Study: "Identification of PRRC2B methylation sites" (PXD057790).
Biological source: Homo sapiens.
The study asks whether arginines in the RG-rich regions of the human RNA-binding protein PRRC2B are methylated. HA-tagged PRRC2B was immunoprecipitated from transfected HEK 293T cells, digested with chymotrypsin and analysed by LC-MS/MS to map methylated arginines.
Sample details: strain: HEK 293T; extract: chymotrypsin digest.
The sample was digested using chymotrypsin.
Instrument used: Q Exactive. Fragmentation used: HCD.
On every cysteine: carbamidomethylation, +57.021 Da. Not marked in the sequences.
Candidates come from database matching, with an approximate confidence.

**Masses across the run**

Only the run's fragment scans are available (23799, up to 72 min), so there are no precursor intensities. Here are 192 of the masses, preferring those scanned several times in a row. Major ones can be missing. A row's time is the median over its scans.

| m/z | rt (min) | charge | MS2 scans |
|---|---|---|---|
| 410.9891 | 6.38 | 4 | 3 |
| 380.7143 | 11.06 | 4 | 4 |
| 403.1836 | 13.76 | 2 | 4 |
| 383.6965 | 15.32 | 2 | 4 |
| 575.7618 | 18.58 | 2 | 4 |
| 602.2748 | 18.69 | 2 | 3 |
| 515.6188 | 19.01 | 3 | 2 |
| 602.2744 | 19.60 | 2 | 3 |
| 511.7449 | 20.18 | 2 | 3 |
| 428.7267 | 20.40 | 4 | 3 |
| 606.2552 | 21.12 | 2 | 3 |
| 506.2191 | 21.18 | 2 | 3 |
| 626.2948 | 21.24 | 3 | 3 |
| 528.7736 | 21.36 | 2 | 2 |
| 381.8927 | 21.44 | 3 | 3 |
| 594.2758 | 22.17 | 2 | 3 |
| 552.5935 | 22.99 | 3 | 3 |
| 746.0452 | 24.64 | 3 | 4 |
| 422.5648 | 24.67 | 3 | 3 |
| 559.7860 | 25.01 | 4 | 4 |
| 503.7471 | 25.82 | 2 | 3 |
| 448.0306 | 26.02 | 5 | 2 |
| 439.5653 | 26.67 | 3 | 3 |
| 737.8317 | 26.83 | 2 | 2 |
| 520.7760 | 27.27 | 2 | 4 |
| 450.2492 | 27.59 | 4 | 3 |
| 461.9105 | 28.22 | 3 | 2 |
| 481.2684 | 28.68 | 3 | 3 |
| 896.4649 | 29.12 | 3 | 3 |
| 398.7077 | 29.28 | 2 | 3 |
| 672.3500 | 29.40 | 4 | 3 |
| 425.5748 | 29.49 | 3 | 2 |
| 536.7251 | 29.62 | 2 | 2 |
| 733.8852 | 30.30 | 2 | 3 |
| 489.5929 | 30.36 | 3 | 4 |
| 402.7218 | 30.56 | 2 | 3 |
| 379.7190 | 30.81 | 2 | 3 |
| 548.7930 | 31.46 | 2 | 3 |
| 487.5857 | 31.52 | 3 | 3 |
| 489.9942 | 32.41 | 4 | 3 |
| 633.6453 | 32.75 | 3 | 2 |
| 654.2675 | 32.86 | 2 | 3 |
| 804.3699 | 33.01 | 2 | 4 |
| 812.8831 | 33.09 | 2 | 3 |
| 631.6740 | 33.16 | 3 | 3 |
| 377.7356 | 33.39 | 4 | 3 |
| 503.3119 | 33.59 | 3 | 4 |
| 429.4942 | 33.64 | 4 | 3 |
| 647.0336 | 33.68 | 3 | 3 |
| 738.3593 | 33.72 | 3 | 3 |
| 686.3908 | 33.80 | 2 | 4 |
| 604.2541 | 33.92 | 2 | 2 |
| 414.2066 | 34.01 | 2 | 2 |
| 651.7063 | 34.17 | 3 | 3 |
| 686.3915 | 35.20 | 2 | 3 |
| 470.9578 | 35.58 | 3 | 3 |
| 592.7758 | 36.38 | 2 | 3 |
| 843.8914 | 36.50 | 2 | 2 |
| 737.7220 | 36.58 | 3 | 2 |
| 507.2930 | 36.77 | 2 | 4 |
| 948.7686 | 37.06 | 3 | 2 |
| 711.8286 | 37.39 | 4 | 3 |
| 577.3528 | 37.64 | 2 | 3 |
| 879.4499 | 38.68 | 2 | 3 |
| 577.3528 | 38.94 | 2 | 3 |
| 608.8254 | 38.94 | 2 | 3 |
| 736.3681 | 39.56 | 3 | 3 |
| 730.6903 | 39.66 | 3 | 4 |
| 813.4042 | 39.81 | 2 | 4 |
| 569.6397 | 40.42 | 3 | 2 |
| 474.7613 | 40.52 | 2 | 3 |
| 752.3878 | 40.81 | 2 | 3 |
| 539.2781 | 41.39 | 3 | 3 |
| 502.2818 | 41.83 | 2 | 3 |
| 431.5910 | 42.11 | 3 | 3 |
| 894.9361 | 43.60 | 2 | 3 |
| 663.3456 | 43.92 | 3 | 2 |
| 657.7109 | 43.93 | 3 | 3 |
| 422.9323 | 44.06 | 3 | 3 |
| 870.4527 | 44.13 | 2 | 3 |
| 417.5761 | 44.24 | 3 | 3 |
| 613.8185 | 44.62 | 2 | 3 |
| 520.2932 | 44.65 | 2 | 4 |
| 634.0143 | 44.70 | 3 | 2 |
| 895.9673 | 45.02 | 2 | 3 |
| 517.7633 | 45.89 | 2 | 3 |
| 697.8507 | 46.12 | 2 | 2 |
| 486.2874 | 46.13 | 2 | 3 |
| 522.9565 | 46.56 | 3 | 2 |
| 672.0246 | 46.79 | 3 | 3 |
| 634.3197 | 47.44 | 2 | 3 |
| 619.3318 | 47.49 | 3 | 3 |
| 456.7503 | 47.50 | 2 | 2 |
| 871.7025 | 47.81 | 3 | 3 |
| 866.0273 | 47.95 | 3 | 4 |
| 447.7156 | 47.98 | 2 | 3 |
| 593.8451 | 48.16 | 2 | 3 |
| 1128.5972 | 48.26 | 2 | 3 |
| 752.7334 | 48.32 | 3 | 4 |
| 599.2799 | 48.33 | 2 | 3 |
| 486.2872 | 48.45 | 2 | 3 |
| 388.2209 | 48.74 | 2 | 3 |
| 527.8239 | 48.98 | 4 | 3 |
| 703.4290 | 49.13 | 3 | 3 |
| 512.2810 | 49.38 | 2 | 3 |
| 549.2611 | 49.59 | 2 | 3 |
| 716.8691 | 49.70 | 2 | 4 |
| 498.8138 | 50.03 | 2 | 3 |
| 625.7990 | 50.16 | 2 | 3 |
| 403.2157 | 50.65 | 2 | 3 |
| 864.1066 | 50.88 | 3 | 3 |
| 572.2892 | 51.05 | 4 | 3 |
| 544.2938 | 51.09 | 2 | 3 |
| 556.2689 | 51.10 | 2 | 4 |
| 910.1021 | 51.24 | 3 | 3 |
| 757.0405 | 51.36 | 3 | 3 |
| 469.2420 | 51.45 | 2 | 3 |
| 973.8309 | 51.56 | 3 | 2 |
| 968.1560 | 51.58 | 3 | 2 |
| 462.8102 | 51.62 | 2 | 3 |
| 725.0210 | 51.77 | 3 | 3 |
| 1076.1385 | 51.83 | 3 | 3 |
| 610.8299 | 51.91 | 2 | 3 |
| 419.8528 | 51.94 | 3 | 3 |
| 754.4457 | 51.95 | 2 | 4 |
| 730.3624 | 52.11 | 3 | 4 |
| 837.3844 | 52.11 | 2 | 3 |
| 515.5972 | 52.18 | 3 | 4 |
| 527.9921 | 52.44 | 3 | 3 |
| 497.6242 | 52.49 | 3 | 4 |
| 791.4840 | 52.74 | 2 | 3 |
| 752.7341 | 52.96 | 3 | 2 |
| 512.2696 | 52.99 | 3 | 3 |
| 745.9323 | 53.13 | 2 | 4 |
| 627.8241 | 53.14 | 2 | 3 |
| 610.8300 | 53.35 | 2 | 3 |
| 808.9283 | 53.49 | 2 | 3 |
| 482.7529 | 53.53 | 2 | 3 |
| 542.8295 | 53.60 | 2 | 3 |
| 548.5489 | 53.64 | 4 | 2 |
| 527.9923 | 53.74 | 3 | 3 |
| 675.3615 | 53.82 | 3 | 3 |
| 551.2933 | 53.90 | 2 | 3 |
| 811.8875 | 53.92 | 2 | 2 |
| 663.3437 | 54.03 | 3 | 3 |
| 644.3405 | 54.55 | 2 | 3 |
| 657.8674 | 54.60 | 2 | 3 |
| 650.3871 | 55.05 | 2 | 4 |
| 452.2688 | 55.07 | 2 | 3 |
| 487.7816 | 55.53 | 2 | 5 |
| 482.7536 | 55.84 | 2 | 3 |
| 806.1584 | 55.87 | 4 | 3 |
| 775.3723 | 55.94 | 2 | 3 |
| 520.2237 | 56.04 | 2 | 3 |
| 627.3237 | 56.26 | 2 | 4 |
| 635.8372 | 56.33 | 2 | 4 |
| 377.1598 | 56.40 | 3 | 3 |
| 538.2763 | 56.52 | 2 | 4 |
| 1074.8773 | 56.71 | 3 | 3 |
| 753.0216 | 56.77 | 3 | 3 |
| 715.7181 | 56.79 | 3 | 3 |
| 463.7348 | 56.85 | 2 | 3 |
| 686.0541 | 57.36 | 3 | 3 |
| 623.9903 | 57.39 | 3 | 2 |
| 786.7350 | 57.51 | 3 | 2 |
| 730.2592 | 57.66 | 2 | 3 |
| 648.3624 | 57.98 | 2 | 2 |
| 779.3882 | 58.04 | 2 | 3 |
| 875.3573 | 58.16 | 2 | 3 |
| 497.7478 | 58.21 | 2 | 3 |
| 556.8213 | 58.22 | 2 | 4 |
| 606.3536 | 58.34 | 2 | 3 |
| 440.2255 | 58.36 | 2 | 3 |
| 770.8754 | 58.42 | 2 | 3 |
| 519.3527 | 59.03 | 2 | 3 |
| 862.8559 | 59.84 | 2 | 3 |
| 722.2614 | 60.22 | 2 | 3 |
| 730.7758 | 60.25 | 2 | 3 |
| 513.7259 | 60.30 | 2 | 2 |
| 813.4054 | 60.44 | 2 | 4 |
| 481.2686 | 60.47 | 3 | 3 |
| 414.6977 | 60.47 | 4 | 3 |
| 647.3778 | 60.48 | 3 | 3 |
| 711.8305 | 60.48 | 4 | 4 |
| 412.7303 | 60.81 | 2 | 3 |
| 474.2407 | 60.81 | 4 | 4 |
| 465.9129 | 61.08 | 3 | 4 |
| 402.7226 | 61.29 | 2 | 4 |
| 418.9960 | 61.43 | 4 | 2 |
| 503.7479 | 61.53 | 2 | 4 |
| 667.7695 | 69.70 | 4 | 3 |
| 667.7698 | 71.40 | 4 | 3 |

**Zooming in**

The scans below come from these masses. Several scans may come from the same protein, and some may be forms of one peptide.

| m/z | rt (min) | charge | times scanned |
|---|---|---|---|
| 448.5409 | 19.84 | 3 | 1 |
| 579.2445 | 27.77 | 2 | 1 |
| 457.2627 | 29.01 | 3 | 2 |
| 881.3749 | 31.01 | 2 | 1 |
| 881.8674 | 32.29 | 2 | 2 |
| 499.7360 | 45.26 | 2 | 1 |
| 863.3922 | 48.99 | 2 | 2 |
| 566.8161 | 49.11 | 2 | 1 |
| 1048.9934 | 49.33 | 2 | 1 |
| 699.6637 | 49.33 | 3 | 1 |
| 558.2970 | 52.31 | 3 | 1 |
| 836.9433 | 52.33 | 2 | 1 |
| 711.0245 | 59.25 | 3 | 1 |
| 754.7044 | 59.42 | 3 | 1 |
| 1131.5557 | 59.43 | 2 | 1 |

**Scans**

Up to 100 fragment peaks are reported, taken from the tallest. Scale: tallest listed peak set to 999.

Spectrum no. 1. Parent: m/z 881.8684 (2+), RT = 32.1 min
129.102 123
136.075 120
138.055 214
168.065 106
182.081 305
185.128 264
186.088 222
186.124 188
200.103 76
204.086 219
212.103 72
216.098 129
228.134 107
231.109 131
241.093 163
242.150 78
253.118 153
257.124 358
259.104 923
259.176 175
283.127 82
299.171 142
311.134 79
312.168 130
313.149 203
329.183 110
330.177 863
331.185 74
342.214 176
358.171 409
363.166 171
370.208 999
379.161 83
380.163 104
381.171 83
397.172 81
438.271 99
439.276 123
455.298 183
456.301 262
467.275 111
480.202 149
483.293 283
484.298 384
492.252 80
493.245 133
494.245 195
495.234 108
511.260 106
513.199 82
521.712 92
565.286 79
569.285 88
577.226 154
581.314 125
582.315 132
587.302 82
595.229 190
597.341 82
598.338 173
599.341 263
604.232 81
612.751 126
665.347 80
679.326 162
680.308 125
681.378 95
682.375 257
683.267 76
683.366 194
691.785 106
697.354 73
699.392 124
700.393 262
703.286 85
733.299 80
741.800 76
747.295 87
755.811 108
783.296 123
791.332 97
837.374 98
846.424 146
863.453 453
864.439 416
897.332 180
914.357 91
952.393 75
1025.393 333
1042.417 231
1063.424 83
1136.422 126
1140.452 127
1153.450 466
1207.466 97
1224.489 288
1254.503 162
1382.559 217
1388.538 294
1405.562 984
Call: GSNVPNMHN(+0.98)GMNQQAY (98%)
Protein: Probable ATP-dependent RNA helicase DDX5 (DDX5, P17844)
Labelled peaks: 182.081 = y1, 253.118 = y2, 381.171 = y3, 1063.424 = y9, 1405.562 = y12, 703.286 = y12^2+, 259.104 = b3, 358.171 = b4, 837.374 = b8, 952.393 = b9, 1140.452 = b11, 1254.503 = b12, 1382.559 = b13, 691.785 = b13^2+, 755.811 = b14^2+, 791.332 = b15^2+, 363.166 = y3-H2O, 1388.538 = y12-NH3, 241.093 = b3-H2O, 683.267 = b13-NH3^2+, 747.295 = b14-NH3^2+, 231.109 = a3, 330.177 = a4, 480.202 = int PNMH, 595.229 = int PNMHN(+0.98), 136.075 = imm(Y)

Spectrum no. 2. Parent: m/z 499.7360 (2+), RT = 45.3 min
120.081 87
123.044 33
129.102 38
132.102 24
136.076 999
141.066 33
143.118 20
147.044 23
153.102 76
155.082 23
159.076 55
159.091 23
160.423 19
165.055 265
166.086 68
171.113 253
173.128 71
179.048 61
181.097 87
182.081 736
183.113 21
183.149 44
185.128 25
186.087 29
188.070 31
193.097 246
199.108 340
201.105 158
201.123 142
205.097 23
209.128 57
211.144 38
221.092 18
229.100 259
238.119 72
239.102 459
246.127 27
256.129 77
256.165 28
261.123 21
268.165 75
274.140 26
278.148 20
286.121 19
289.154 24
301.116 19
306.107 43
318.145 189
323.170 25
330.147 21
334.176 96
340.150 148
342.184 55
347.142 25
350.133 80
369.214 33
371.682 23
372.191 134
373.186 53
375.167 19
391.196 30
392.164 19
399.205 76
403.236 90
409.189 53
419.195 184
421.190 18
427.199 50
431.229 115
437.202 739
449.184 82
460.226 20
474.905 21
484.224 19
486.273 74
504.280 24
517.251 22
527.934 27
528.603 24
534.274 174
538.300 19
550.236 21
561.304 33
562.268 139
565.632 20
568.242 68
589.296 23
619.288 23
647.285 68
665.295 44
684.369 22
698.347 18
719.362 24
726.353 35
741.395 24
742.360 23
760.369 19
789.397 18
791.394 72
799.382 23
Call: IGYPMPTGY (99%)
Protein: Probable ATP-dependent RNA helicase DDX5 (DDX5, P17844)
Labelled peaks: 182.081 = y1, 239.102 = y2, 340.150 = y3, 437.202 = y4, 568.242 = y5, 665.295 = y6, 171.113 = b2, 334.176 = b3, 431.229 = b4, 562.268 = b5, 760.369 = b7, 221.092 = y2-H2O, 419.195 = y4-H2O, 550.236 = y5-H2O, 647.285 = y6-H2O, 153.102 = b2-H2O, 742.360 = b7-H2O, 799.382 = b8-H2O, 143.118 = a2, 403.236 = a4, 534.274 = a5, 141.066 = int TG-H2O, 159.076 = int TG, 181.097 = int PT-H2O, 199.108 = int PT, 201.105 = int PM-CO, 229.100 = int PM, 238.119 = int PTG-H2O, 256.129 = int PTG, 261.123 = int YP, 318.145 = int GYP, 330.147 = int MPT, 392.164 = int YPM, 427.199 = int PMPT, 449.184 = int GYPM, 484.224 = int PMPTG, 136.076 = imm(Y)

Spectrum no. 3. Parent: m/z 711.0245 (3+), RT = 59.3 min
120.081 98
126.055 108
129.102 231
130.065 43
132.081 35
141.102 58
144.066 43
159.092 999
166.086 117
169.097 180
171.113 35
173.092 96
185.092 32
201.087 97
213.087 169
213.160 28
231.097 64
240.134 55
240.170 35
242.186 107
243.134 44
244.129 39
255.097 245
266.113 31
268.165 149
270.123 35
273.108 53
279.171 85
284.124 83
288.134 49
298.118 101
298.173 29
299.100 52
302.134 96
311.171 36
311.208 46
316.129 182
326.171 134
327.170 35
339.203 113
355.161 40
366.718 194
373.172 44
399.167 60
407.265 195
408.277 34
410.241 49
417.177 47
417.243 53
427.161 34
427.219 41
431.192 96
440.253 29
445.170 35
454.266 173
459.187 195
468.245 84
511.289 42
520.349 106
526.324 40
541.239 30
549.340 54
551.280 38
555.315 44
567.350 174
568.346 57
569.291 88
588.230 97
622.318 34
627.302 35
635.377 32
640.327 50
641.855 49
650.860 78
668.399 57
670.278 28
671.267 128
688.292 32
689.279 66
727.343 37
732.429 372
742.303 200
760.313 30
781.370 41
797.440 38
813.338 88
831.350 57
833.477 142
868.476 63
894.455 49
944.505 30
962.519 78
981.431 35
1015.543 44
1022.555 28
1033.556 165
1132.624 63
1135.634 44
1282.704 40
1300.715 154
Call: (+42.01)-TEWETAAPAVAETPDIKLF (99%)
Protein: Small ribosomal subunit protein uS7 (RPS5, P46782)
Labelled peaks: 166.086 = y1, 279.171 = y2, 407.265 = y3, 520.349 = y4, 635.377 = y5, 732.429 = y6, 366.718 = y6^2+, 833.477 = y7, 417.243 = y7^2+, 962.519 = y8, 1033.556 = y9, 1132.624 = y10, 1300.715 = y12, 650.860 = y12^2+, 144.066 = b1, 273.108 = b2, 459.187 = b3, 588.230 = b4, 689.279 = b5, 760.313 = b6, 831.350 = b7, 944.505 = y8-H2O, 1015.543 = y9-H2O, 1282.704 = y12-H2O, 641.855 = y12-H2O^2+, 255.097 = b2-H2O, 671.267 = b5-H2O, 742.303 = b6-H2O, 813.338 = b7-H2O, 981.431 = b9-H2O, 431.192 = a3, 141.102 = int AP-CO, 169.097 = int AP, 171.113 = int AV, 173.092 = int TA, 185.092 = int PD-CO, 201.087 = int AE, 213.087 = int PD, 231.097 = int ET, 240.134 = int AAP, 242.186 = int IK, 244.129 = int TAA, 268.165 = int PAV, 284.124 = int ETA-H2O, 288.134 = int EW-CO, 298.118 = int EW-H2O, 302.134 = int ETA, 311.171 = int AAPA, 316.129 = int EW, 326.171 = int PDI, 339.203 = int APAV, 373.172 = int ETAA, 399.167 = int WET-H2O, 417.177 = int WET, 427.161 = int EWE-H2O, 427.219 = int TPDI, 445.170 = int EWE, 454.266 = int PDIK, 468.245 = int PAVAE, 567.350 = int PDIKL, 569.291 = int PAVAET, 120.081 = imm(F), 159.092 = imm(W)

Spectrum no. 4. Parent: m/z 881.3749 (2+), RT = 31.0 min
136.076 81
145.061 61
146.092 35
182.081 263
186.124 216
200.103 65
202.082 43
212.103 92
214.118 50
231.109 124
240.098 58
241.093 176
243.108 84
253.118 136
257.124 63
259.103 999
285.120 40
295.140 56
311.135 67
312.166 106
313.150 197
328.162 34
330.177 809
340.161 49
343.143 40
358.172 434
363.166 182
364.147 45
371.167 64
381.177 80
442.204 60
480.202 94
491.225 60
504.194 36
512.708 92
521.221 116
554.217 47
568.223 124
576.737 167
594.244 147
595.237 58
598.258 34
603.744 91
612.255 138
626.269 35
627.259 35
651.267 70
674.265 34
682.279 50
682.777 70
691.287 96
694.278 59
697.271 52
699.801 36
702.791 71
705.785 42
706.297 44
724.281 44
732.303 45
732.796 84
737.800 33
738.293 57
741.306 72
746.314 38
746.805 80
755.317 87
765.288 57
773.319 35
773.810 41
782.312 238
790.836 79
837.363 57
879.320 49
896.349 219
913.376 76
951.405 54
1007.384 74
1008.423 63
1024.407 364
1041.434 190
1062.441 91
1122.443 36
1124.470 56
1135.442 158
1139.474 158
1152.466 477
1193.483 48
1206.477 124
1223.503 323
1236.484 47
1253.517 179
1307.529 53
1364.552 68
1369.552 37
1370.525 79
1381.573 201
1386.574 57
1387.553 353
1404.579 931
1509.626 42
Against scan 1, this peptide measures about 0.99 Da lighter. Shared peaks include scan 1's b3, b4, b8, y1, y2 and y3. Shifted by that mass, divided by the ion's charge: scan 1's b9 to 951.405, b11 to 1139.474, b12 to 1253.517, b13 to 1381.573, b13^2+ to 691.287.
Call: GSNVPNMHNGMNQQAY (99%)
Protein: Probable ATP-dependent RNA helicase DDX5 (DDX5, P17844)
Labelled peaks: 182.081 = y1, 253.118 = y2, 381.177 = y3, 1062.441 = y9, 1193.483 = y10, 1307.529 = y11, 1404.579 = y12, 702.791 = y12^2+, 145.061 = b2, 259.103 = b3, 358.172 = b4, 837.363 = b8, 951.405 = b9, 1008.423 = b10, 1139.474 = b11, 1253.517 = b12, 627.259 = b12^2+, 1381.573 = b13, 691.287 = b13^2+, 1509.626 = b14, 755.317 = b14^2+, 790.836 = b15^2+, 363.166 = y3-H2O, 364.147 = y3-NH3, 491.225 = y4-H2O, 1387.553 = y12-NH3, 694.278 = y12-NH3^2+, 241.093 = b3-H2O, 340.161 = b4-H2O, 1122.443 = b11-NH3, 1236.484 = b12-NH3, 1364.552 = b13-NH3, 682.279 = b13-H2O^2+, 682.777 = b13-NH3^2+, 746.314 = b14-H2O^2+, 746.805 = b14-NH3^2+, 231.109 = a3, 330.177 = a4, 186.124 = int NV-CO, 200.103 = int QA, 202.082 = int SN, 212.103 = int PN, 214.118 = int NV, 243.108 = int NQ, 257.124 = int QQ, 328.162 = int QQA, 343.143 = int PNM, 371.167 = int NQQ, 442.204 = int NQQA, 480.202 = int PNMH, 594.244 = int PNMHN, 651.267 = int PNMHNG, 136.076 = imm(Y)

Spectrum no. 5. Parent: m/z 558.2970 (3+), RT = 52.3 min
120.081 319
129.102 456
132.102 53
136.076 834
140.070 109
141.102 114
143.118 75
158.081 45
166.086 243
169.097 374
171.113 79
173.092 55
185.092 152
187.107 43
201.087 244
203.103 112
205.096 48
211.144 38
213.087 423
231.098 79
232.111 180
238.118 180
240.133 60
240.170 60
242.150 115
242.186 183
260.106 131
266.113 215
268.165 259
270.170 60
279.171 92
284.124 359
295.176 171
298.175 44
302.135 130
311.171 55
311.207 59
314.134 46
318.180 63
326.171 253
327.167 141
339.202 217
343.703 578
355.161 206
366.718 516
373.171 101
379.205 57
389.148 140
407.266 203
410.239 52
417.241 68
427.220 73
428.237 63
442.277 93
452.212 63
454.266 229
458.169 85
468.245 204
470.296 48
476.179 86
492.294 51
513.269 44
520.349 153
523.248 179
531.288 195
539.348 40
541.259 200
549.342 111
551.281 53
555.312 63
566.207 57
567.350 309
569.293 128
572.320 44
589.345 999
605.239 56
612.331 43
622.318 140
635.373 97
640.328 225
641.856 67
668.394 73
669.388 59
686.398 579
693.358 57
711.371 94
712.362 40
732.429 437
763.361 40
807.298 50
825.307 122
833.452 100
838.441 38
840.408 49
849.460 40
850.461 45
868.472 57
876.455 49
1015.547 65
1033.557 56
Relative to scan 3, this peptide measures about 458.18 Da lighter. The peaks in common include that scan's y2, y3, y4, y5, y6, y6^2+, y7^2+ and y9. Shifted by that mass: scan 3's b5 to 231.098 (b2 here), b6 to 302.135 (b3 here), b7 to 373.171 (b4 here).
Call: ETAAPAVAETPDIKLF (99%)
Protein: Small ribosomal subunit protein uS7 (RPS5, P46782)
Labelled peaks: 166.086 = y1, 279.171 = y2, 407.266 = y3, 520.349 = y4, 635.373 = y5, 732.429 = y6, 366.718 = y6^2+, 417.241 = y7^2+, 1033.557 = y9, 231.098 = b2, 302.135 = b3, 373.171 = b4, 541.259 = b6, 640.328 = b7, 711.371 = b8, 840.408 = b9, 1015.547 = y9-H2O, 641.856 = y12-H2O^2+, 213.087 = b2-H2O, 284.124 = b3-H2O, 355.161 = b4-H2O, 452.212 = b5-H2O, 523.248 = b6-H2O, 622.318 = b7-H2O, 693.358 = b8-H2O, 203.103 = a2, 513.269 = a6, 612.331 = a7, 240.133 = int AAP, 242.150 = int AVA, 268.165 = int PAV, 311.171 = int AAPA, 314.134 = int TPD, 326.171 = int PDI, 339.202 = int APAV, 427.220 = int TPDI, 454.266 = int PDIK, 468.245 = int PAVAE, 470.296 = int DIKL, 567.350 = int PDIKL, 569.293 = int PAVAET, 120.081 = imm(F)

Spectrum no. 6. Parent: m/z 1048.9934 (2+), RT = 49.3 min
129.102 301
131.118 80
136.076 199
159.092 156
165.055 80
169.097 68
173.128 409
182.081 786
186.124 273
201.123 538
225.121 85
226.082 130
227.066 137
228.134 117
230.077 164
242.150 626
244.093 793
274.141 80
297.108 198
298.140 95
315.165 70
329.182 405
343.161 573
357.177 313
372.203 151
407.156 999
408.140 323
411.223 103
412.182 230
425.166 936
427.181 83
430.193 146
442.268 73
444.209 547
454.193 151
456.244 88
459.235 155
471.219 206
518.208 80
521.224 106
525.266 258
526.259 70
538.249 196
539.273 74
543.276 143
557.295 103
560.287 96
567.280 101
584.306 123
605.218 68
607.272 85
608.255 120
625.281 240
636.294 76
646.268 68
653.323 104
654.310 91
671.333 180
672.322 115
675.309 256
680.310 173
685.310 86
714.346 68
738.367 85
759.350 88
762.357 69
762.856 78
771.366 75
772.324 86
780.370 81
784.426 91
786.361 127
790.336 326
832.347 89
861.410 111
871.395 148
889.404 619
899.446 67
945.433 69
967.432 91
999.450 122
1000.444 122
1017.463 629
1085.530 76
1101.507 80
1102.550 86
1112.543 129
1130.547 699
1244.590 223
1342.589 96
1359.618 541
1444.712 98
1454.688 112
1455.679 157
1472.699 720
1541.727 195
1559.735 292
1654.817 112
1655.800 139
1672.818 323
Call: GKWSTDDVQINDISLQDY (99%)
Protein: Small ribosomal subunit protein uS7 (RPS5, P46782)
Labelled peaks: 182.081 = y1, 297.108 = y2, 425.166 = y3, 538.249 = y4, 625.281 = y5, 738.367 = y6, 967.432 = y8, 186.124 = b2, 372.203 = b3, 459.235 = b4, 560.287 = b5, 675.309 = b6, 790.336 = b7, 889.404 = b8, 1017.463 = b9, 1130.547 = b10, 1244.590 = b11, 1359.618 = b12, 680.310 = b12^2+, 1472.699 = b13, 1559.735 = b14, 780.370 = b14^2+, 1672.818 = b15, 407.156 = y3-H2O, 408.140 = y3-NH3, 521.224 = y4-NH3, 607.272 = y5-H2O, 608.255 = y5-NH3, 169.097 = b2-NH3, 772.324 = b7-H2O, 871.395 = b8-H2O, 999.450 = b9-H2O, 1000.444 = b9-NH3, 1112.543 = b10-H2O, 1342.589 = b12-NH3, 1454.688 = b13-H2O, 1455.679 = b13-NH3, 1541.727 = b14-H2O, 771.366 = b14-H2O^2+, 1654.817 = b15-H2O, 1655.800 = b15-NH3, 861.410 = a8, 1102.550 = a10, 1444.712 = a13, 173.128 = int IS-CO, 201.123 = int IS, 228.134 = int VQ, 230.077 = int ND, 242.150 = int QI, 244.093 = int QD, 329.182 = int SLQ, 343.161 = int DVQ, 357.177 = int LQD, 430.193 = int NDIS, 442.268 = int ISLQ, 444.209 = int SLQD, 456.244 = int DVQI, 471.219 = int QIND, 136.076 = imm(Y), 159.092 = imm(W)

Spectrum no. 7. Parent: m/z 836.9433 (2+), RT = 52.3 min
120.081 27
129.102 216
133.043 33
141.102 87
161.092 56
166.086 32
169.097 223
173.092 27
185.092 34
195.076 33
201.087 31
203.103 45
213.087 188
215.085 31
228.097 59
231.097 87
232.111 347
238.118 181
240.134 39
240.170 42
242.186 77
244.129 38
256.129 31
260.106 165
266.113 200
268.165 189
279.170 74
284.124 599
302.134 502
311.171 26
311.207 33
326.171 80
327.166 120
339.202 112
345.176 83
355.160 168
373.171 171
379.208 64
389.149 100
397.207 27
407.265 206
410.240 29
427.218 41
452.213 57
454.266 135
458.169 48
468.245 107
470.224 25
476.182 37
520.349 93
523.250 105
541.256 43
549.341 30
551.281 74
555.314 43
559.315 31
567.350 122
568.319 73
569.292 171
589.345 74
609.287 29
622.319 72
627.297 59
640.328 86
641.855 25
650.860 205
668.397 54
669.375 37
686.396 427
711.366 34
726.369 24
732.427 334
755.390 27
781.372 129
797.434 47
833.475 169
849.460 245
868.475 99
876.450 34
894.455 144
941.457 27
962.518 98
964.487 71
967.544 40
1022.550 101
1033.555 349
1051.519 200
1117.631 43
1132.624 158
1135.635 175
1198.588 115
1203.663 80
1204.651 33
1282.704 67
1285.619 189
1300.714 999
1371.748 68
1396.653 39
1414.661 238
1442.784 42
The same neutral mass as scan 5, at another charge and at about the same time. The peaks in common include scan 5's b7, b8, y1, y2, y3, y4, y6 and y9.
Call: ETAAPAVAETPDIKLF (99%)
Protein: Small ribosomal subunit protein uS7 (RPS5, P46782)
Labelled peaks: 166.086 = y1, 279.170 = y2, 407.265 = y3, 520.349 = y4, 732.427 = y6, 833.475 = y7, 962.518 = y8, 1033.555 = y9, 1132.624 = y10, 1203.663 = y11, 1300.714 = y12, 650.860 = y12^2+, 1371.748 = y13, 1442.784 = y14, 231.097 = b2, 302.134 = b3, 373.171 = b4, 470.224 = b5, 541.256 = b6, 640.328 = b7, 711.366 = b8, 941.457 = b10, 1282.704 = y12-H2O, 641.855 = y12-H2O^2+, 213.087 = b2-H2O, 284.124 = b3-H2O, 355.160 = b4-H2O, 452.213 = b5-H2O, 523.250 = b6-H2O, 622.319 = b7-H2O, 203.103 = a2, 345.176 = a4, 141.102 = int AP-CO, 169.097 = int AP, 173.092 = int TA, 201.087 = int AE, 240.134 = int AAP, 242.186 = int IK, 244.129 = int TAA, 268.165 = int PAV, 311.171 = int AAPA, 326.171 = int PDI, 339.202 = int APAV, 427.218 = int TPDI, 454.266 = int PDIK, 468.245 = int PAVAE, 567.350 = int PDIKL, 569.292 = int PAVAET, 120.081 = imm(F)

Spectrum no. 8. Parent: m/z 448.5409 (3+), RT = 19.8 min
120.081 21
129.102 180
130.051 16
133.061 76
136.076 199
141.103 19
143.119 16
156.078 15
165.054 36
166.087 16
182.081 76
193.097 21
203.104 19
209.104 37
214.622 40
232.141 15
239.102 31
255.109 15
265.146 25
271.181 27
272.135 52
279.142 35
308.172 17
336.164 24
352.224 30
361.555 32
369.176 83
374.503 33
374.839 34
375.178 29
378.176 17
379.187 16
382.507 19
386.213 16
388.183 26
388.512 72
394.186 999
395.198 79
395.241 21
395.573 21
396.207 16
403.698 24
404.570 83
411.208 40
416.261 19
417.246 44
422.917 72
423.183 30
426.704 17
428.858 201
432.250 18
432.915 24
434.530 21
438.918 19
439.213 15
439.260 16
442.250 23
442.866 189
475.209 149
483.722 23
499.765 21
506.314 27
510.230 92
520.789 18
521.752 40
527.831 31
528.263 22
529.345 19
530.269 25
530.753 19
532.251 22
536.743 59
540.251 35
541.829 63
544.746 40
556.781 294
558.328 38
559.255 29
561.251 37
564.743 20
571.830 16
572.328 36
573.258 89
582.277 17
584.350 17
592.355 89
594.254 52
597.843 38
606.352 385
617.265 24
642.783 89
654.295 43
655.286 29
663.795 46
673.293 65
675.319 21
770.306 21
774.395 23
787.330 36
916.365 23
Call: RDRENYDRGY (99%)
Protein: Probable ATP-dependent RNA helicase DDX5 (DDX5, P17844)
Labelled peaks: 182.081 = y1, 239.102 = y2, 510.230 = y4, 673.293 = y5, 787.330 = y6, 536.743 = y8^2+, 594.254 = y9^2+, 272.135 = b2, 214.622 = b3^2+, 279.142 = b4^2+, 336.164 = b5^2+, 475.209 = b7^2+, 378.176 = y3-NH3, 655.286 = y5-H2O, 770.306 = y6-NH3, 255.109 = b2-NH3, 411.208 = b3-NH3, 540.251 = b4-NH3, 654.295 = b5-NH3, 544.746 = b8-NH3^2+, 573.258 = b9-NH3^2+, 442.866 = prec-NH3^3+, 136.076 = imm(Y)

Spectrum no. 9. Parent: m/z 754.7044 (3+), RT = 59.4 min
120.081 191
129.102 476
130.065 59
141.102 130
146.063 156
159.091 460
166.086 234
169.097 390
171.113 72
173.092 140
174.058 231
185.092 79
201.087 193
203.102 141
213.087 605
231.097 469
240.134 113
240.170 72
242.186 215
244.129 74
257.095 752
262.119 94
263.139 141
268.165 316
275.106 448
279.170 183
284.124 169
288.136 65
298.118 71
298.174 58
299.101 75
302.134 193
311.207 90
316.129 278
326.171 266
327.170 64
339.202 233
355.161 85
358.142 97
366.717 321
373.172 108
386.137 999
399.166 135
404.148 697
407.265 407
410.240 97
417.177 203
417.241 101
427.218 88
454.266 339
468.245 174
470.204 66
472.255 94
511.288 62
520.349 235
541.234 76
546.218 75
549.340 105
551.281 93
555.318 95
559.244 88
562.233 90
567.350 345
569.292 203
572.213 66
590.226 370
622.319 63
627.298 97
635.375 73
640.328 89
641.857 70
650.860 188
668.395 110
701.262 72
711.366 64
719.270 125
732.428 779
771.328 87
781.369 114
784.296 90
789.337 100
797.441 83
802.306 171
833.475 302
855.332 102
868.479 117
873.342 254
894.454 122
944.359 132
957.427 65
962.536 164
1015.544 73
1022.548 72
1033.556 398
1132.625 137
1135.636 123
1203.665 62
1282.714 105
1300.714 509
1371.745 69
Against scan 3, this peptide measures about 131.04 Da heavier. Shared peaks include scan 3's y6, y6^2+, y7, y7^2+, y9, y10, y12 and y12^2+. Shifted by that mass: scan 3's b1 to 275.106 (b2 here), b2 to 404.148 (b3 here), b3 to 590.226 (b4 here), b4 to 719.270 (b5 here).
Call: (+42.01)-MTEWETAAPAVAETPDIKLF (99%)
Protein: Small ribosomal subunit protein uS7 (RPS5, P46782)
Labelled peaks: 166.086 = y1, 279.170 = y2, 407.265 = y3, 520.349 = y4, 635.375 = y5, 732.428 = y6, 366.717 = y6^2+, 833.475 = y7, 417.241 = y7^2+, 1033.556 = y9, 1132.625 = y10, 1203.665 = y11, 1300.714 = y12, 650.860 = y12^2+, 1371.745 = y13, 174.058 = b1, 275.106 = b2, 404.148 = b3, 590.226 = b4, 719.270 = b5, 1015.544 = y9-H2O, 1282.714 = y12-H2O, 641.857 = y12-H2O^2+, 257.095 = b2-H2O, 386.137 = b3-H2O, 572.213 = b4-H2O, 701.262 = b5-H2O, 802.306 = b6-H2O, 873.342 = b7-H2O, 146.063 = a1, 562.233 = a4, 141.102 = int AP-CO, 169.097 = int AP, 171.113 = int AV, 173.092 = int TA, 185.092 = int PD-CO, 201.087 = int AE, 203.102 = int TE-CO, 213.087 = int PD, 231.097 = int TE, 240.134 = int AAP, 242.186 = int IK, 244.129 = int TAA, 268.165 = int PAV, 284.124 = int ETA-H2O, 288.136 = int EW-CO, 298.118 = int EW-H2O, 302.134 = int ETA, 316.129 = int EW, 326.171 = int PDI, 339.202 = int APAV, 373.172 = int ETAA, 399.166 = int TEW-H2O, 417.177 = int TEW, 427.218 = int TPDI, 454.266 = int PDIK, 468.245 = int PAVAE, 546.218 = int TEWE, 567.350 = int PDIKL, 569.292 = int PAVAET, 120.081 = imm(F), 159.091 = imm(W)

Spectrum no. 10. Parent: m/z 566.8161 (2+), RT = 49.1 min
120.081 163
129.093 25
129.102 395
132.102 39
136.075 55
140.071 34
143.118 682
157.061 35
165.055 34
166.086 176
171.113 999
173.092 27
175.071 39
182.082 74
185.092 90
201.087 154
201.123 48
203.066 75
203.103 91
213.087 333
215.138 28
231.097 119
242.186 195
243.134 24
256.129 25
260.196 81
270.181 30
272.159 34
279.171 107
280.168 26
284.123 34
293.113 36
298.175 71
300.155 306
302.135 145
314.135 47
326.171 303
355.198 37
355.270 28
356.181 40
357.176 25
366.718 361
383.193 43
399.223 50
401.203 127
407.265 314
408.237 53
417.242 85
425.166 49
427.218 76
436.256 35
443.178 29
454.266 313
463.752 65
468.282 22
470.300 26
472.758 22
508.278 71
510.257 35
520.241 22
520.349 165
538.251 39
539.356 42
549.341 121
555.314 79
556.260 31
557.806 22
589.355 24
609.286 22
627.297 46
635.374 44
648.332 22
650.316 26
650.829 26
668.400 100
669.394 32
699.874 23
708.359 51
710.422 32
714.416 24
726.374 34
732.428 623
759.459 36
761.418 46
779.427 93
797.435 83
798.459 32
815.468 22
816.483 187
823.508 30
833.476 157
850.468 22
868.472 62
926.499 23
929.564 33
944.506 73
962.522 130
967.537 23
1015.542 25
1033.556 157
Relative to scan 5, the neutral mass is about 540.25 Da lighter. The peaks in common include that scan's y2, y3, y4, y5, y6, y6^2+, y7^2+ and y9. Shifted by that mass: that scan's b9 to 300.155 (b3 here).
Call: VAETPDIKLF (90%); alternatively VAETPDLFKL (5%)
Protein: Small ribosomal subunit protein uS7 (RPS5, P46782)
Labelled peaks (first sequence): 166.086 = y1, 279.171 = y2, 407.265 = y3, 520.349 = y4, 635.374 = y5, 732.428 = y6, 366.718 = y6^2+, 833.476 = y7, 417.242 = y7^2+, 962.522 = y8, 1033.556 = y9, 171.113 = b2, 300.155 = b3, 401.203 = b4, 967.537 = b9, 714.416 = y6-H2O, 815.468 = y7-H2O, 408.237 = y7-H2O^2+, 944.506 = y8-H2O, 472.758 = y8-H2O^2+, 1015.542 = y9-H2O, 508.278 = y9-H2O^2+, 383.193 = b4-H2O, 708.359 = b7-H2O, 143.118 = a2, 272.159 = a3, 557.806 = prec-H2O^2+, 173.092 = int AE-CO, 185.092 = int PD-CO, 201.087 = int AE, 203.103 = int ET-CO, 213.087 = int PD, 231.097 = int ET, 242.186 = int IK, 284.123 = int AET-H2O, 302.135 = int AET, 314.135 = int TPD, 326.171 = int PDI, 355.270 = int IKL, 427.218 = int TPDI, 443.178 = int ETPD, 454.266 = int PDIK, 470.300 = int DIKL, 120.081 = imm(F)

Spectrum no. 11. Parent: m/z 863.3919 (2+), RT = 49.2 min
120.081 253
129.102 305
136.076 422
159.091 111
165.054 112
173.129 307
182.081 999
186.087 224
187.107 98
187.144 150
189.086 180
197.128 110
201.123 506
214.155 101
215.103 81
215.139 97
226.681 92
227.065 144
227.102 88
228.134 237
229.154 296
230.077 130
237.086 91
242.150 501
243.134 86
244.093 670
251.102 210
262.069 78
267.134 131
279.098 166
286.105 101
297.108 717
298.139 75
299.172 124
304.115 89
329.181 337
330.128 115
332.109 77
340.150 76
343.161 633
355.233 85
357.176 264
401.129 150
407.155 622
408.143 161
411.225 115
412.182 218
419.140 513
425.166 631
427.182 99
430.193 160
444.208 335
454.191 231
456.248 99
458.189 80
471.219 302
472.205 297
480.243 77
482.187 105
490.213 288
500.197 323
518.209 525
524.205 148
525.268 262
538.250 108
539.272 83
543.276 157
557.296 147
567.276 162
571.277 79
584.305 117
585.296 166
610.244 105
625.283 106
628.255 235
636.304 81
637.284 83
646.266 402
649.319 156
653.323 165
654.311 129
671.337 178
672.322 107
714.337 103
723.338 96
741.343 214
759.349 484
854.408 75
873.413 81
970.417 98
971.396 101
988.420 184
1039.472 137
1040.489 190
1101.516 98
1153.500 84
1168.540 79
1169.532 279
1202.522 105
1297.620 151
Against scan 6, the neutral mass is about 371.20 Da lighter. Recurring here: that scan's y1, y2, y3, y4 and y5. Moved by the same mass: that scan's b5 to 189.086 (b2 here), b6 to 304.115 (b3 here), b7 to 419.140 (b4 here), b8 to 518.209 (b5 here), b9 to 646.266 (b6 here).
Call: STDDVQINDISLQDY (99%)
Protein: Small ribosomal subunit protein uS7 (RPS5, P46782)
Labelled peaks: 182.081 = y1, 297.108 = y2, 425.166 = y3, 538.250 = y4, 625.283 = y5, 189.086 = b2, 304.115 = b3, 419.140 = b4, 518.209 = b5, 646.266 = b6, 759.349 = b7, 988.420 = b9, 279.098 = y2-H2O, 407.155 = y3-H2O, 408.143 = y3-NH3, 286.105 = b3-H2O, 401.129 = b4-H2O, 500.197 = b5-H2O, 628.255 = b6-H2O, 741.343 = b7-H2O, 970.417 = b9-H2O, 971.396 = b9-NH3, 490.213 = a5, 329.181 = int SLQ, 330.128 = int DDV, 332.109 = int TDD, 343.161 = int DVQ, 357.176 = int LQD, 430.193 = int NDIS, 444.208 = int SLQD, 456.248 = int DVQI, 458.189 = int DDVQ, 471.219 = int QIND, 136.076 = imm(Y)

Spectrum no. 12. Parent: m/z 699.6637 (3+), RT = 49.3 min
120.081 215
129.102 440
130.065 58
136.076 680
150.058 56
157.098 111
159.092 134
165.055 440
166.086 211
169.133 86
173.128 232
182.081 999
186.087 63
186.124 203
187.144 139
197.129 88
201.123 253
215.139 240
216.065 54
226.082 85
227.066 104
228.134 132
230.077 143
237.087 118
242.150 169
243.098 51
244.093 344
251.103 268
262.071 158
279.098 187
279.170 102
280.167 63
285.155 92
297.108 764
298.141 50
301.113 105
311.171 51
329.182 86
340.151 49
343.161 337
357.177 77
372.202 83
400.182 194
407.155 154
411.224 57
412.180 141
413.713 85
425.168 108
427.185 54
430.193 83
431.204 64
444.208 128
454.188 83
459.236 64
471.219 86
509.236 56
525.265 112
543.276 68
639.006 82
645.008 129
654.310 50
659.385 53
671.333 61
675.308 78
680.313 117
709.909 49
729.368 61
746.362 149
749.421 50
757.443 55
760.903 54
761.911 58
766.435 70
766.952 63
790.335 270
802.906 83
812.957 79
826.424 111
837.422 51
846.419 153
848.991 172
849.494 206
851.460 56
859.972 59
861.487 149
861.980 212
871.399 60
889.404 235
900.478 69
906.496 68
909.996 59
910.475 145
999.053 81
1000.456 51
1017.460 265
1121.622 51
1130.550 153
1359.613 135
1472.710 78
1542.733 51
Same neutral mass as scan 6, in a different charge state and at about the same time. Shared peaks include that scan's b9, b10, b12, b12^2+, b13, y1, y2 and y3.
Call: GKWSTDDVQINDISLQDY (99%)
Protein: Small ribosomal subunit protein uS7 (RPS5, P46782)
Labelled peaks: 182.081 = y1, 297.108 = y2, 425.168 = y3, 186.124 = b2, 372.202 = b3, 459.236 = b4, 675.308 = b6, 790.335 = b7, 889.404 = b8, 1017.460 = b9, 509.236 = b9^2+, 1130.550 = b10, 1359.613 = b12, 680.313 = b12^2+, 1472.710 = b13, 279.098 = y2-H2O, 407.155 = y3-H2O, 871.399 = b8-H2O, 311.171 = int SLQ-H2O, 329.182 = int SLQ, 343.161 = int DVQ, 357.177 = int LQD, 430.193 = int NDIS, 444.208 = int SLQD, 471.219 = int QIND, 136.076 = imm(Y), 159.092 = imm(W)

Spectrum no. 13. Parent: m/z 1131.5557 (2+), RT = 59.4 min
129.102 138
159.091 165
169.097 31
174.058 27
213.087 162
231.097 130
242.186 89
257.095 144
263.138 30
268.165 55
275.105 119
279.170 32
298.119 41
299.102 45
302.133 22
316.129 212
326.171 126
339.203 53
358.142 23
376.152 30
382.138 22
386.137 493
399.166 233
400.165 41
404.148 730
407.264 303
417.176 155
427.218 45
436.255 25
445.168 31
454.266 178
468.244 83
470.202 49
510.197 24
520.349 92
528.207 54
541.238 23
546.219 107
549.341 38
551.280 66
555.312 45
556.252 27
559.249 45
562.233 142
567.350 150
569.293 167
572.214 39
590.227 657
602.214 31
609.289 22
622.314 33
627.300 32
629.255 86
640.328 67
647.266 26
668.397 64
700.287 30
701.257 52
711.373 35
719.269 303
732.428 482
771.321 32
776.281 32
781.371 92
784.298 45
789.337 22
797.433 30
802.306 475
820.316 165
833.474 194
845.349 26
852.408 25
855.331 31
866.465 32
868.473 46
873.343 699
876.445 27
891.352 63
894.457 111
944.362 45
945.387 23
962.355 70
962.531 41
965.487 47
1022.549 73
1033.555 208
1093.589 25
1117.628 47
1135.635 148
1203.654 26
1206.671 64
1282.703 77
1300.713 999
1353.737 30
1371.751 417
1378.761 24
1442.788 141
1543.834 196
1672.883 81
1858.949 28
The same neutral mass as scan 9, in a different charge state and at about the same time. Recurring here: that scan's y3, y4, y6, y7, y9, y11, y12 and y13.
Call: (+42.01)-MTEWETAAPAVAETPDIKLF (99%)
Protein: Small ribosomal subunit protein uS7 (RPS5, P46782)
Labelled peaks: 279.170 = y2, 407.264 = y3, 520.349 = y4, 732.428 = y6, 833.474 = y7, 1033.555 = y9, 1203.654 = y11, 1300.713 = y12, 1371.751 = y13, 1442.788 = y14, 1543.834 = y15, 1672.883 = y16, 1858.949 = y17, 174.058 = b1, 275.105 = b2, 404.148 = b3, 590.227 = b4, 719.269 = b5, 820.316 = b6, 891.352 = b7, 1282.703 = y12-H2O, 1353.737 = y13-H2O, 257.095 = b2-H2O, 386.137 = b3-H2O, 572.214 = b4-H2O, 701.257 = b5-H2O, 802.306 = b6-H2O, 873.343 = b7-H2O, 376.152 = a3, 562.233 = a4, 169.097 = int AP, 213.087 = int PD, 231.097 = int TE, 242.186 = int IK, 268.165 = int PAV, 298.119 = int EW-H2O, 302.133 = int ETA, 316.129 = int EW, 326.171 = int PDI, 339.203 = int APAV, 399.166 = int TEW-H2O, 417.176 = int TEW, 427.218 = int TPDI, 445.168 = int EWE, 454.266 = int PDIK, 468.244 = int PAVAE, 546.219 = int TEWE, 567.350 = int PDIKL, 569.293 = int PAVAET, 159.091 = imm(W)

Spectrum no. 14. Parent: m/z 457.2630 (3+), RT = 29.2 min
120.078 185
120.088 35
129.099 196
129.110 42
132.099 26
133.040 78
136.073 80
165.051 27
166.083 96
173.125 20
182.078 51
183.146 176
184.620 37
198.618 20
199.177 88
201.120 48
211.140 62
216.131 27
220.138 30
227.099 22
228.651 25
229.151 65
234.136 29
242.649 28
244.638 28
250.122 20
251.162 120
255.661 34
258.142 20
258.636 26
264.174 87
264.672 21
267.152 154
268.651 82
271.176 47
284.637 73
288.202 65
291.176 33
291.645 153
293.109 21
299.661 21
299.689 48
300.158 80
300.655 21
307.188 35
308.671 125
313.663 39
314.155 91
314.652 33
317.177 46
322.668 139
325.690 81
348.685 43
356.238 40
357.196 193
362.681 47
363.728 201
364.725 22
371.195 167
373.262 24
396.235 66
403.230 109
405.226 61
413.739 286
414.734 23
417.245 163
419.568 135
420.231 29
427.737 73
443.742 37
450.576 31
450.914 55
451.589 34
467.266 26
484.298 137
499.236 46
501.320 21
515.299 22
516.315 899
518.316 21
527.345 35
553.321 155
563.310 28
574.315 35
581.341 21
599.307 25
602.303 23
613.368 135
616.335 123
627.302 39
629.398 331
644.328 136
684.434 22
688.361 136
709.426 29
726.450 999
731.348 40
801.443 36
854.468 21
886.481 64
Call: RKAQCPIVERL (99%)
Protein: Small ribosomal subunit protein uS7 (RPS5, P46782)
Labelled peaks: 288.202 = y2, 417.245 = y3, 516.315 = y4, 629.398 = y5, 726.450 = y6, 363.728 = y6^2+, 886.481 = y7, 443.742 = y7^2+, 405.226 = y10^3+, 356.238 = b3, 484.298 = b4, 644.328 = b5, 322.668 = b5^2+, 371.195 = b6^2+, 854.468 = b7, 427.737 = b7^2+, 271.176 = y2-NH3, 709.426 = y6-NH3, 627.302 = b5-NH3, 313.663 = b5-H2O^2+, 314.155 = b5-NH3^2+, 362.681 = b6-NH3^2+, 616.335 = a5, 451.589 = prec-NH3^3+, 499.236 = int QCPI

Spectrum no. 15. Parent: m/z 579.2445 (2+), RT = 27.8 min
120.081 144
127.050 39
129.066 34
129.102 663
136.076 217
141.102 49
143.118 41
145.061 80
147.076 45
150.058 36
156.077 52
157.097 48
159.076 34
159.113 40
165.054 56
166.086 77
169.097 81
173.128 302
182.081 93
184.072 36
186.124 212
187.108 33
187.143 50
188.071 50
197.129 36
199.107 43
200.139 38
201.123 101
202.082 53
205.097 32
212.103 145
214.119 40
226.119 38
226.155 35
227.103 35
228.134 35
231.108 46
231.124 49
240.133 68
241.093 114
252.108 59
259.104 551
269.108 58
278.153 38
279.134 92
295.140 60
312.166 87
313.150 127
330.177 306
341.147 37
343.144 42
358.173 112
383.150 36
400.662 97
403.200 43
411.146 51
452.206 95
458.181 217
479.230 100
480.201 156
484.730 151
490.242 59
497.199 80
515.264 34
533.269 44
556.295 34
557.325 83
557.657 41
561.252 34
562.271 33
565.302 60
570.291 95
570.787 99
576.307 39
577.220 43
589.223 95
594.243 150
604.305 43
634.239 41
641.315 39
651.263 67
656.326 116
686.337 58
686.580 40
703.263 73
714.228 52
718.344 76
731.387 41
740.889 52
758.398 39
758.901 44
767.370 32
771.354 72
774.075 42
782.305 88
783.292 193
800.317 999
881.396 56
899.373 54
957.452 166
Against scan 4, the neutral mass is about 604.26 Da lighter. The peaks in common include scan 4's b2, b3 and b4. Moved by the same mass, divided by the ion's charge: scan 4's y9 to 458.181 (y4 here), y10 to 589.223 (y5 here), y11 to 703.263 (y6 here), y12 to 800.317 (y7 here), y12^2+ to 400.662 (y7^2+ here).
Call: GSNVPNMHNGM (99%)
Protein: Probable ATP-dependent RNA helicase DDX5 (DDX5, P17844)
Labelled peaks: 150.058 = y1, 458.181 = y4, 589.223 = y5, 703.263 = y6, 800.317 = y7, 400.662 = y7^2+, 145.061 = b2, 259.104 = b3, 358.173 = b4, 783.292 = y7-NH3, 127.050 = b2-H2O, 241.093 = b3-H2O, 341.147 = b4-NH3, 231.108 = a3, 330.177 = a4, 343.144 = int PNM, 383.150 = int NMH, 480.201 = int PNMH, 594.243 = int PNMHN, 651.263 = int PNMHNG

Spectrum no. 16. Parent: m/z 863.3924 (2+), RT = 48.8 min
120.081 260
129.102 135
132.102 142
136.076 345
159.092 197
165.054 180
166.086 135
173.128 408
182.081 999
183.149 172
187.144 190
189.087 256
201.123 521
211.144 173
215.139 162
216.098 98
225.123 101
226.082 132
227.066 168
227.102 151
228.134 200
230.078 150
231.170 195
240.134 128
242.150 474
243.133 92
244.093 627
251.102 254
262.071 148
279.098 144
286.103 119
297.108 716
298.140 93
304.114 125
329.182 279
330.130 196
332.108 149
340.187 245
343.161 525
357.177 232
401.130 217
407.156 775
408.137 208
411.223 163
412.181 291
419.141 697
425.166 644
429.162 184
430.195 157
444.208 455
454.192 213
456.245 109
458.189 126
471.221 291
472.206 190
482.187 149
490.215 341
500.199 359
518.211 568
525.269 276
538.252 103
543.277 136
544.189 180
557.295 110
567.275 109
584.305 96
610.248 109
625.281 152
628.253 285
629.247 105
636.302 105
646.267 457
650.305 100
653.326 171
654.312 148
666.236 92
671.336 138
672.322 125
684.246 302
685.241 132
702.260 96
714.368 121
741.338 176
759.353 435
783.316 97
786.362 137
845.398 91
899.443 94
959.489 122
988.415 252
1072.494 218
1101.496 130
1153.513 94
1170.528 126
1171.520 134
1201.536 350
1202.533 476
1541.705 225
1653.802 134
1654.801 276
The same precursor as scan 11 and at about the same time. The peaks in common include that scan's b6, b7, b9, y1, y2, y3, y4 and y5.
Call: STDDVQINDISLQDY (99%)
Protein: Small ribosomal subunit protein uS7 (RPS5, P46782)
Labelled peaks: 182.081 = y1, 297.108 = y2, 425.166 = y3, 538.252 = y4, 625.281 = y5, 189.087 = b2, 304.114 = b3, 419.141 = b4, 518.211 = b5, 646.267 = b6, 759.353 = b7, 988.415 = b9, 1101.496 = b10, 279.098 = y2-H2O, 407.156 = y3-H2O, 408.137 = y3-NH3, 286.103 = b3-H2O, 401.130 = b4-H2O, 500.199 = b5-H2O, 628.253 = b6-H2O, 629.247 = b6-NH3, 741.338 = b7-H2O, 1170.528 = b11-H2O, 1171.520 = b11-NH3, 490.215 = a5, 329.182 = int SLQ, 330.130 = int DDV, 332.108 = int TDD, 343.161 = int DVQ, 357.177 = int LQD, 430.195 = int NDIS, 444.208 = int SLQD, 456.245 = int DVQI, 458.189 = int DDVQ, 471.221 = int QIND, 136.076 = imm(Y)

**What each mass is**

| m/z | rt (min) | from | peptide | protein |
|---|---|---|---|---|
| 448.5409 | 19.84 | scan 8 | RDRENYDRGY | DDX5 |
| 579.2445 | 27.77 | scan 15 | GSNVPNMHNGM | DDX5 |
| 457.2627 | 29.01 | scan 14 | RKAQCPIVERL | RPS5 |
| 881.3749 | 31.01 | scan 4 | GSNVPNMHNGMNQQAY | DDX5 |
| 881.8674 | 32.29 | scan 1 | GSNVPNMHN(+0.98)GMNQQAY | DDX5 |
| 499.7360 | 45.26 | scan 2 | IGYPMPTGY | DDX5 |
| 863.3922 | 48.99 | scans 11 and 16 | STDDVQINDISLQDY | RPS5 |
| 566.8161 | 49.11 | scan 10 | VAETPDIKLF | RPS5 |
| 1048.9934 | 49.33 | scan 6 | GKWSTDDVQINDISLQDY | RPS5 |
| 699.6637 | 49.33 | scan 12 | GKWSTDDVQINDISLQDY | RPS5 |
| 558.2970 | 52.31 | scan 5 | ETAAPAVAETPDIKLF | RPS5 |
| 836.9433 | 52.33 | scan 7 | ETAAPAVAETPDIKLF | RPS5 |
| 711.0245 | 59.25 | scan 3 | (+42.01)-TEWETAAPAVAETPDIKLF | RPS5 |
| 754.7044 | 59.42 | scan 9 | (+42.01)-MTEWETAAPAVAETPDIKLF | RPS5 |
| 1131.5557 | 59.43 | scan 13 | (+42.01)-MTEWETAAPAVAETPDIKLF | RPS5 |

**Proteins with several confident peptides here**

- Scans 1, 2, 4, 8 and 15: 4 peptides of Probable ATP-dependent RNA helicase DDX5 (DDX5, P17844). These scans cover residues 509-518, 578-593 and 604-612 of its 614 residues.
- Scans 3, 5, 6, 7, 9, 10, 11, 12, 13, 14 and 16: 7 peptides of Small ribosomal subunit protein uS7 (RPS5, P46782). These scans cover residues 1-38 and 62-72 of its 204 residues.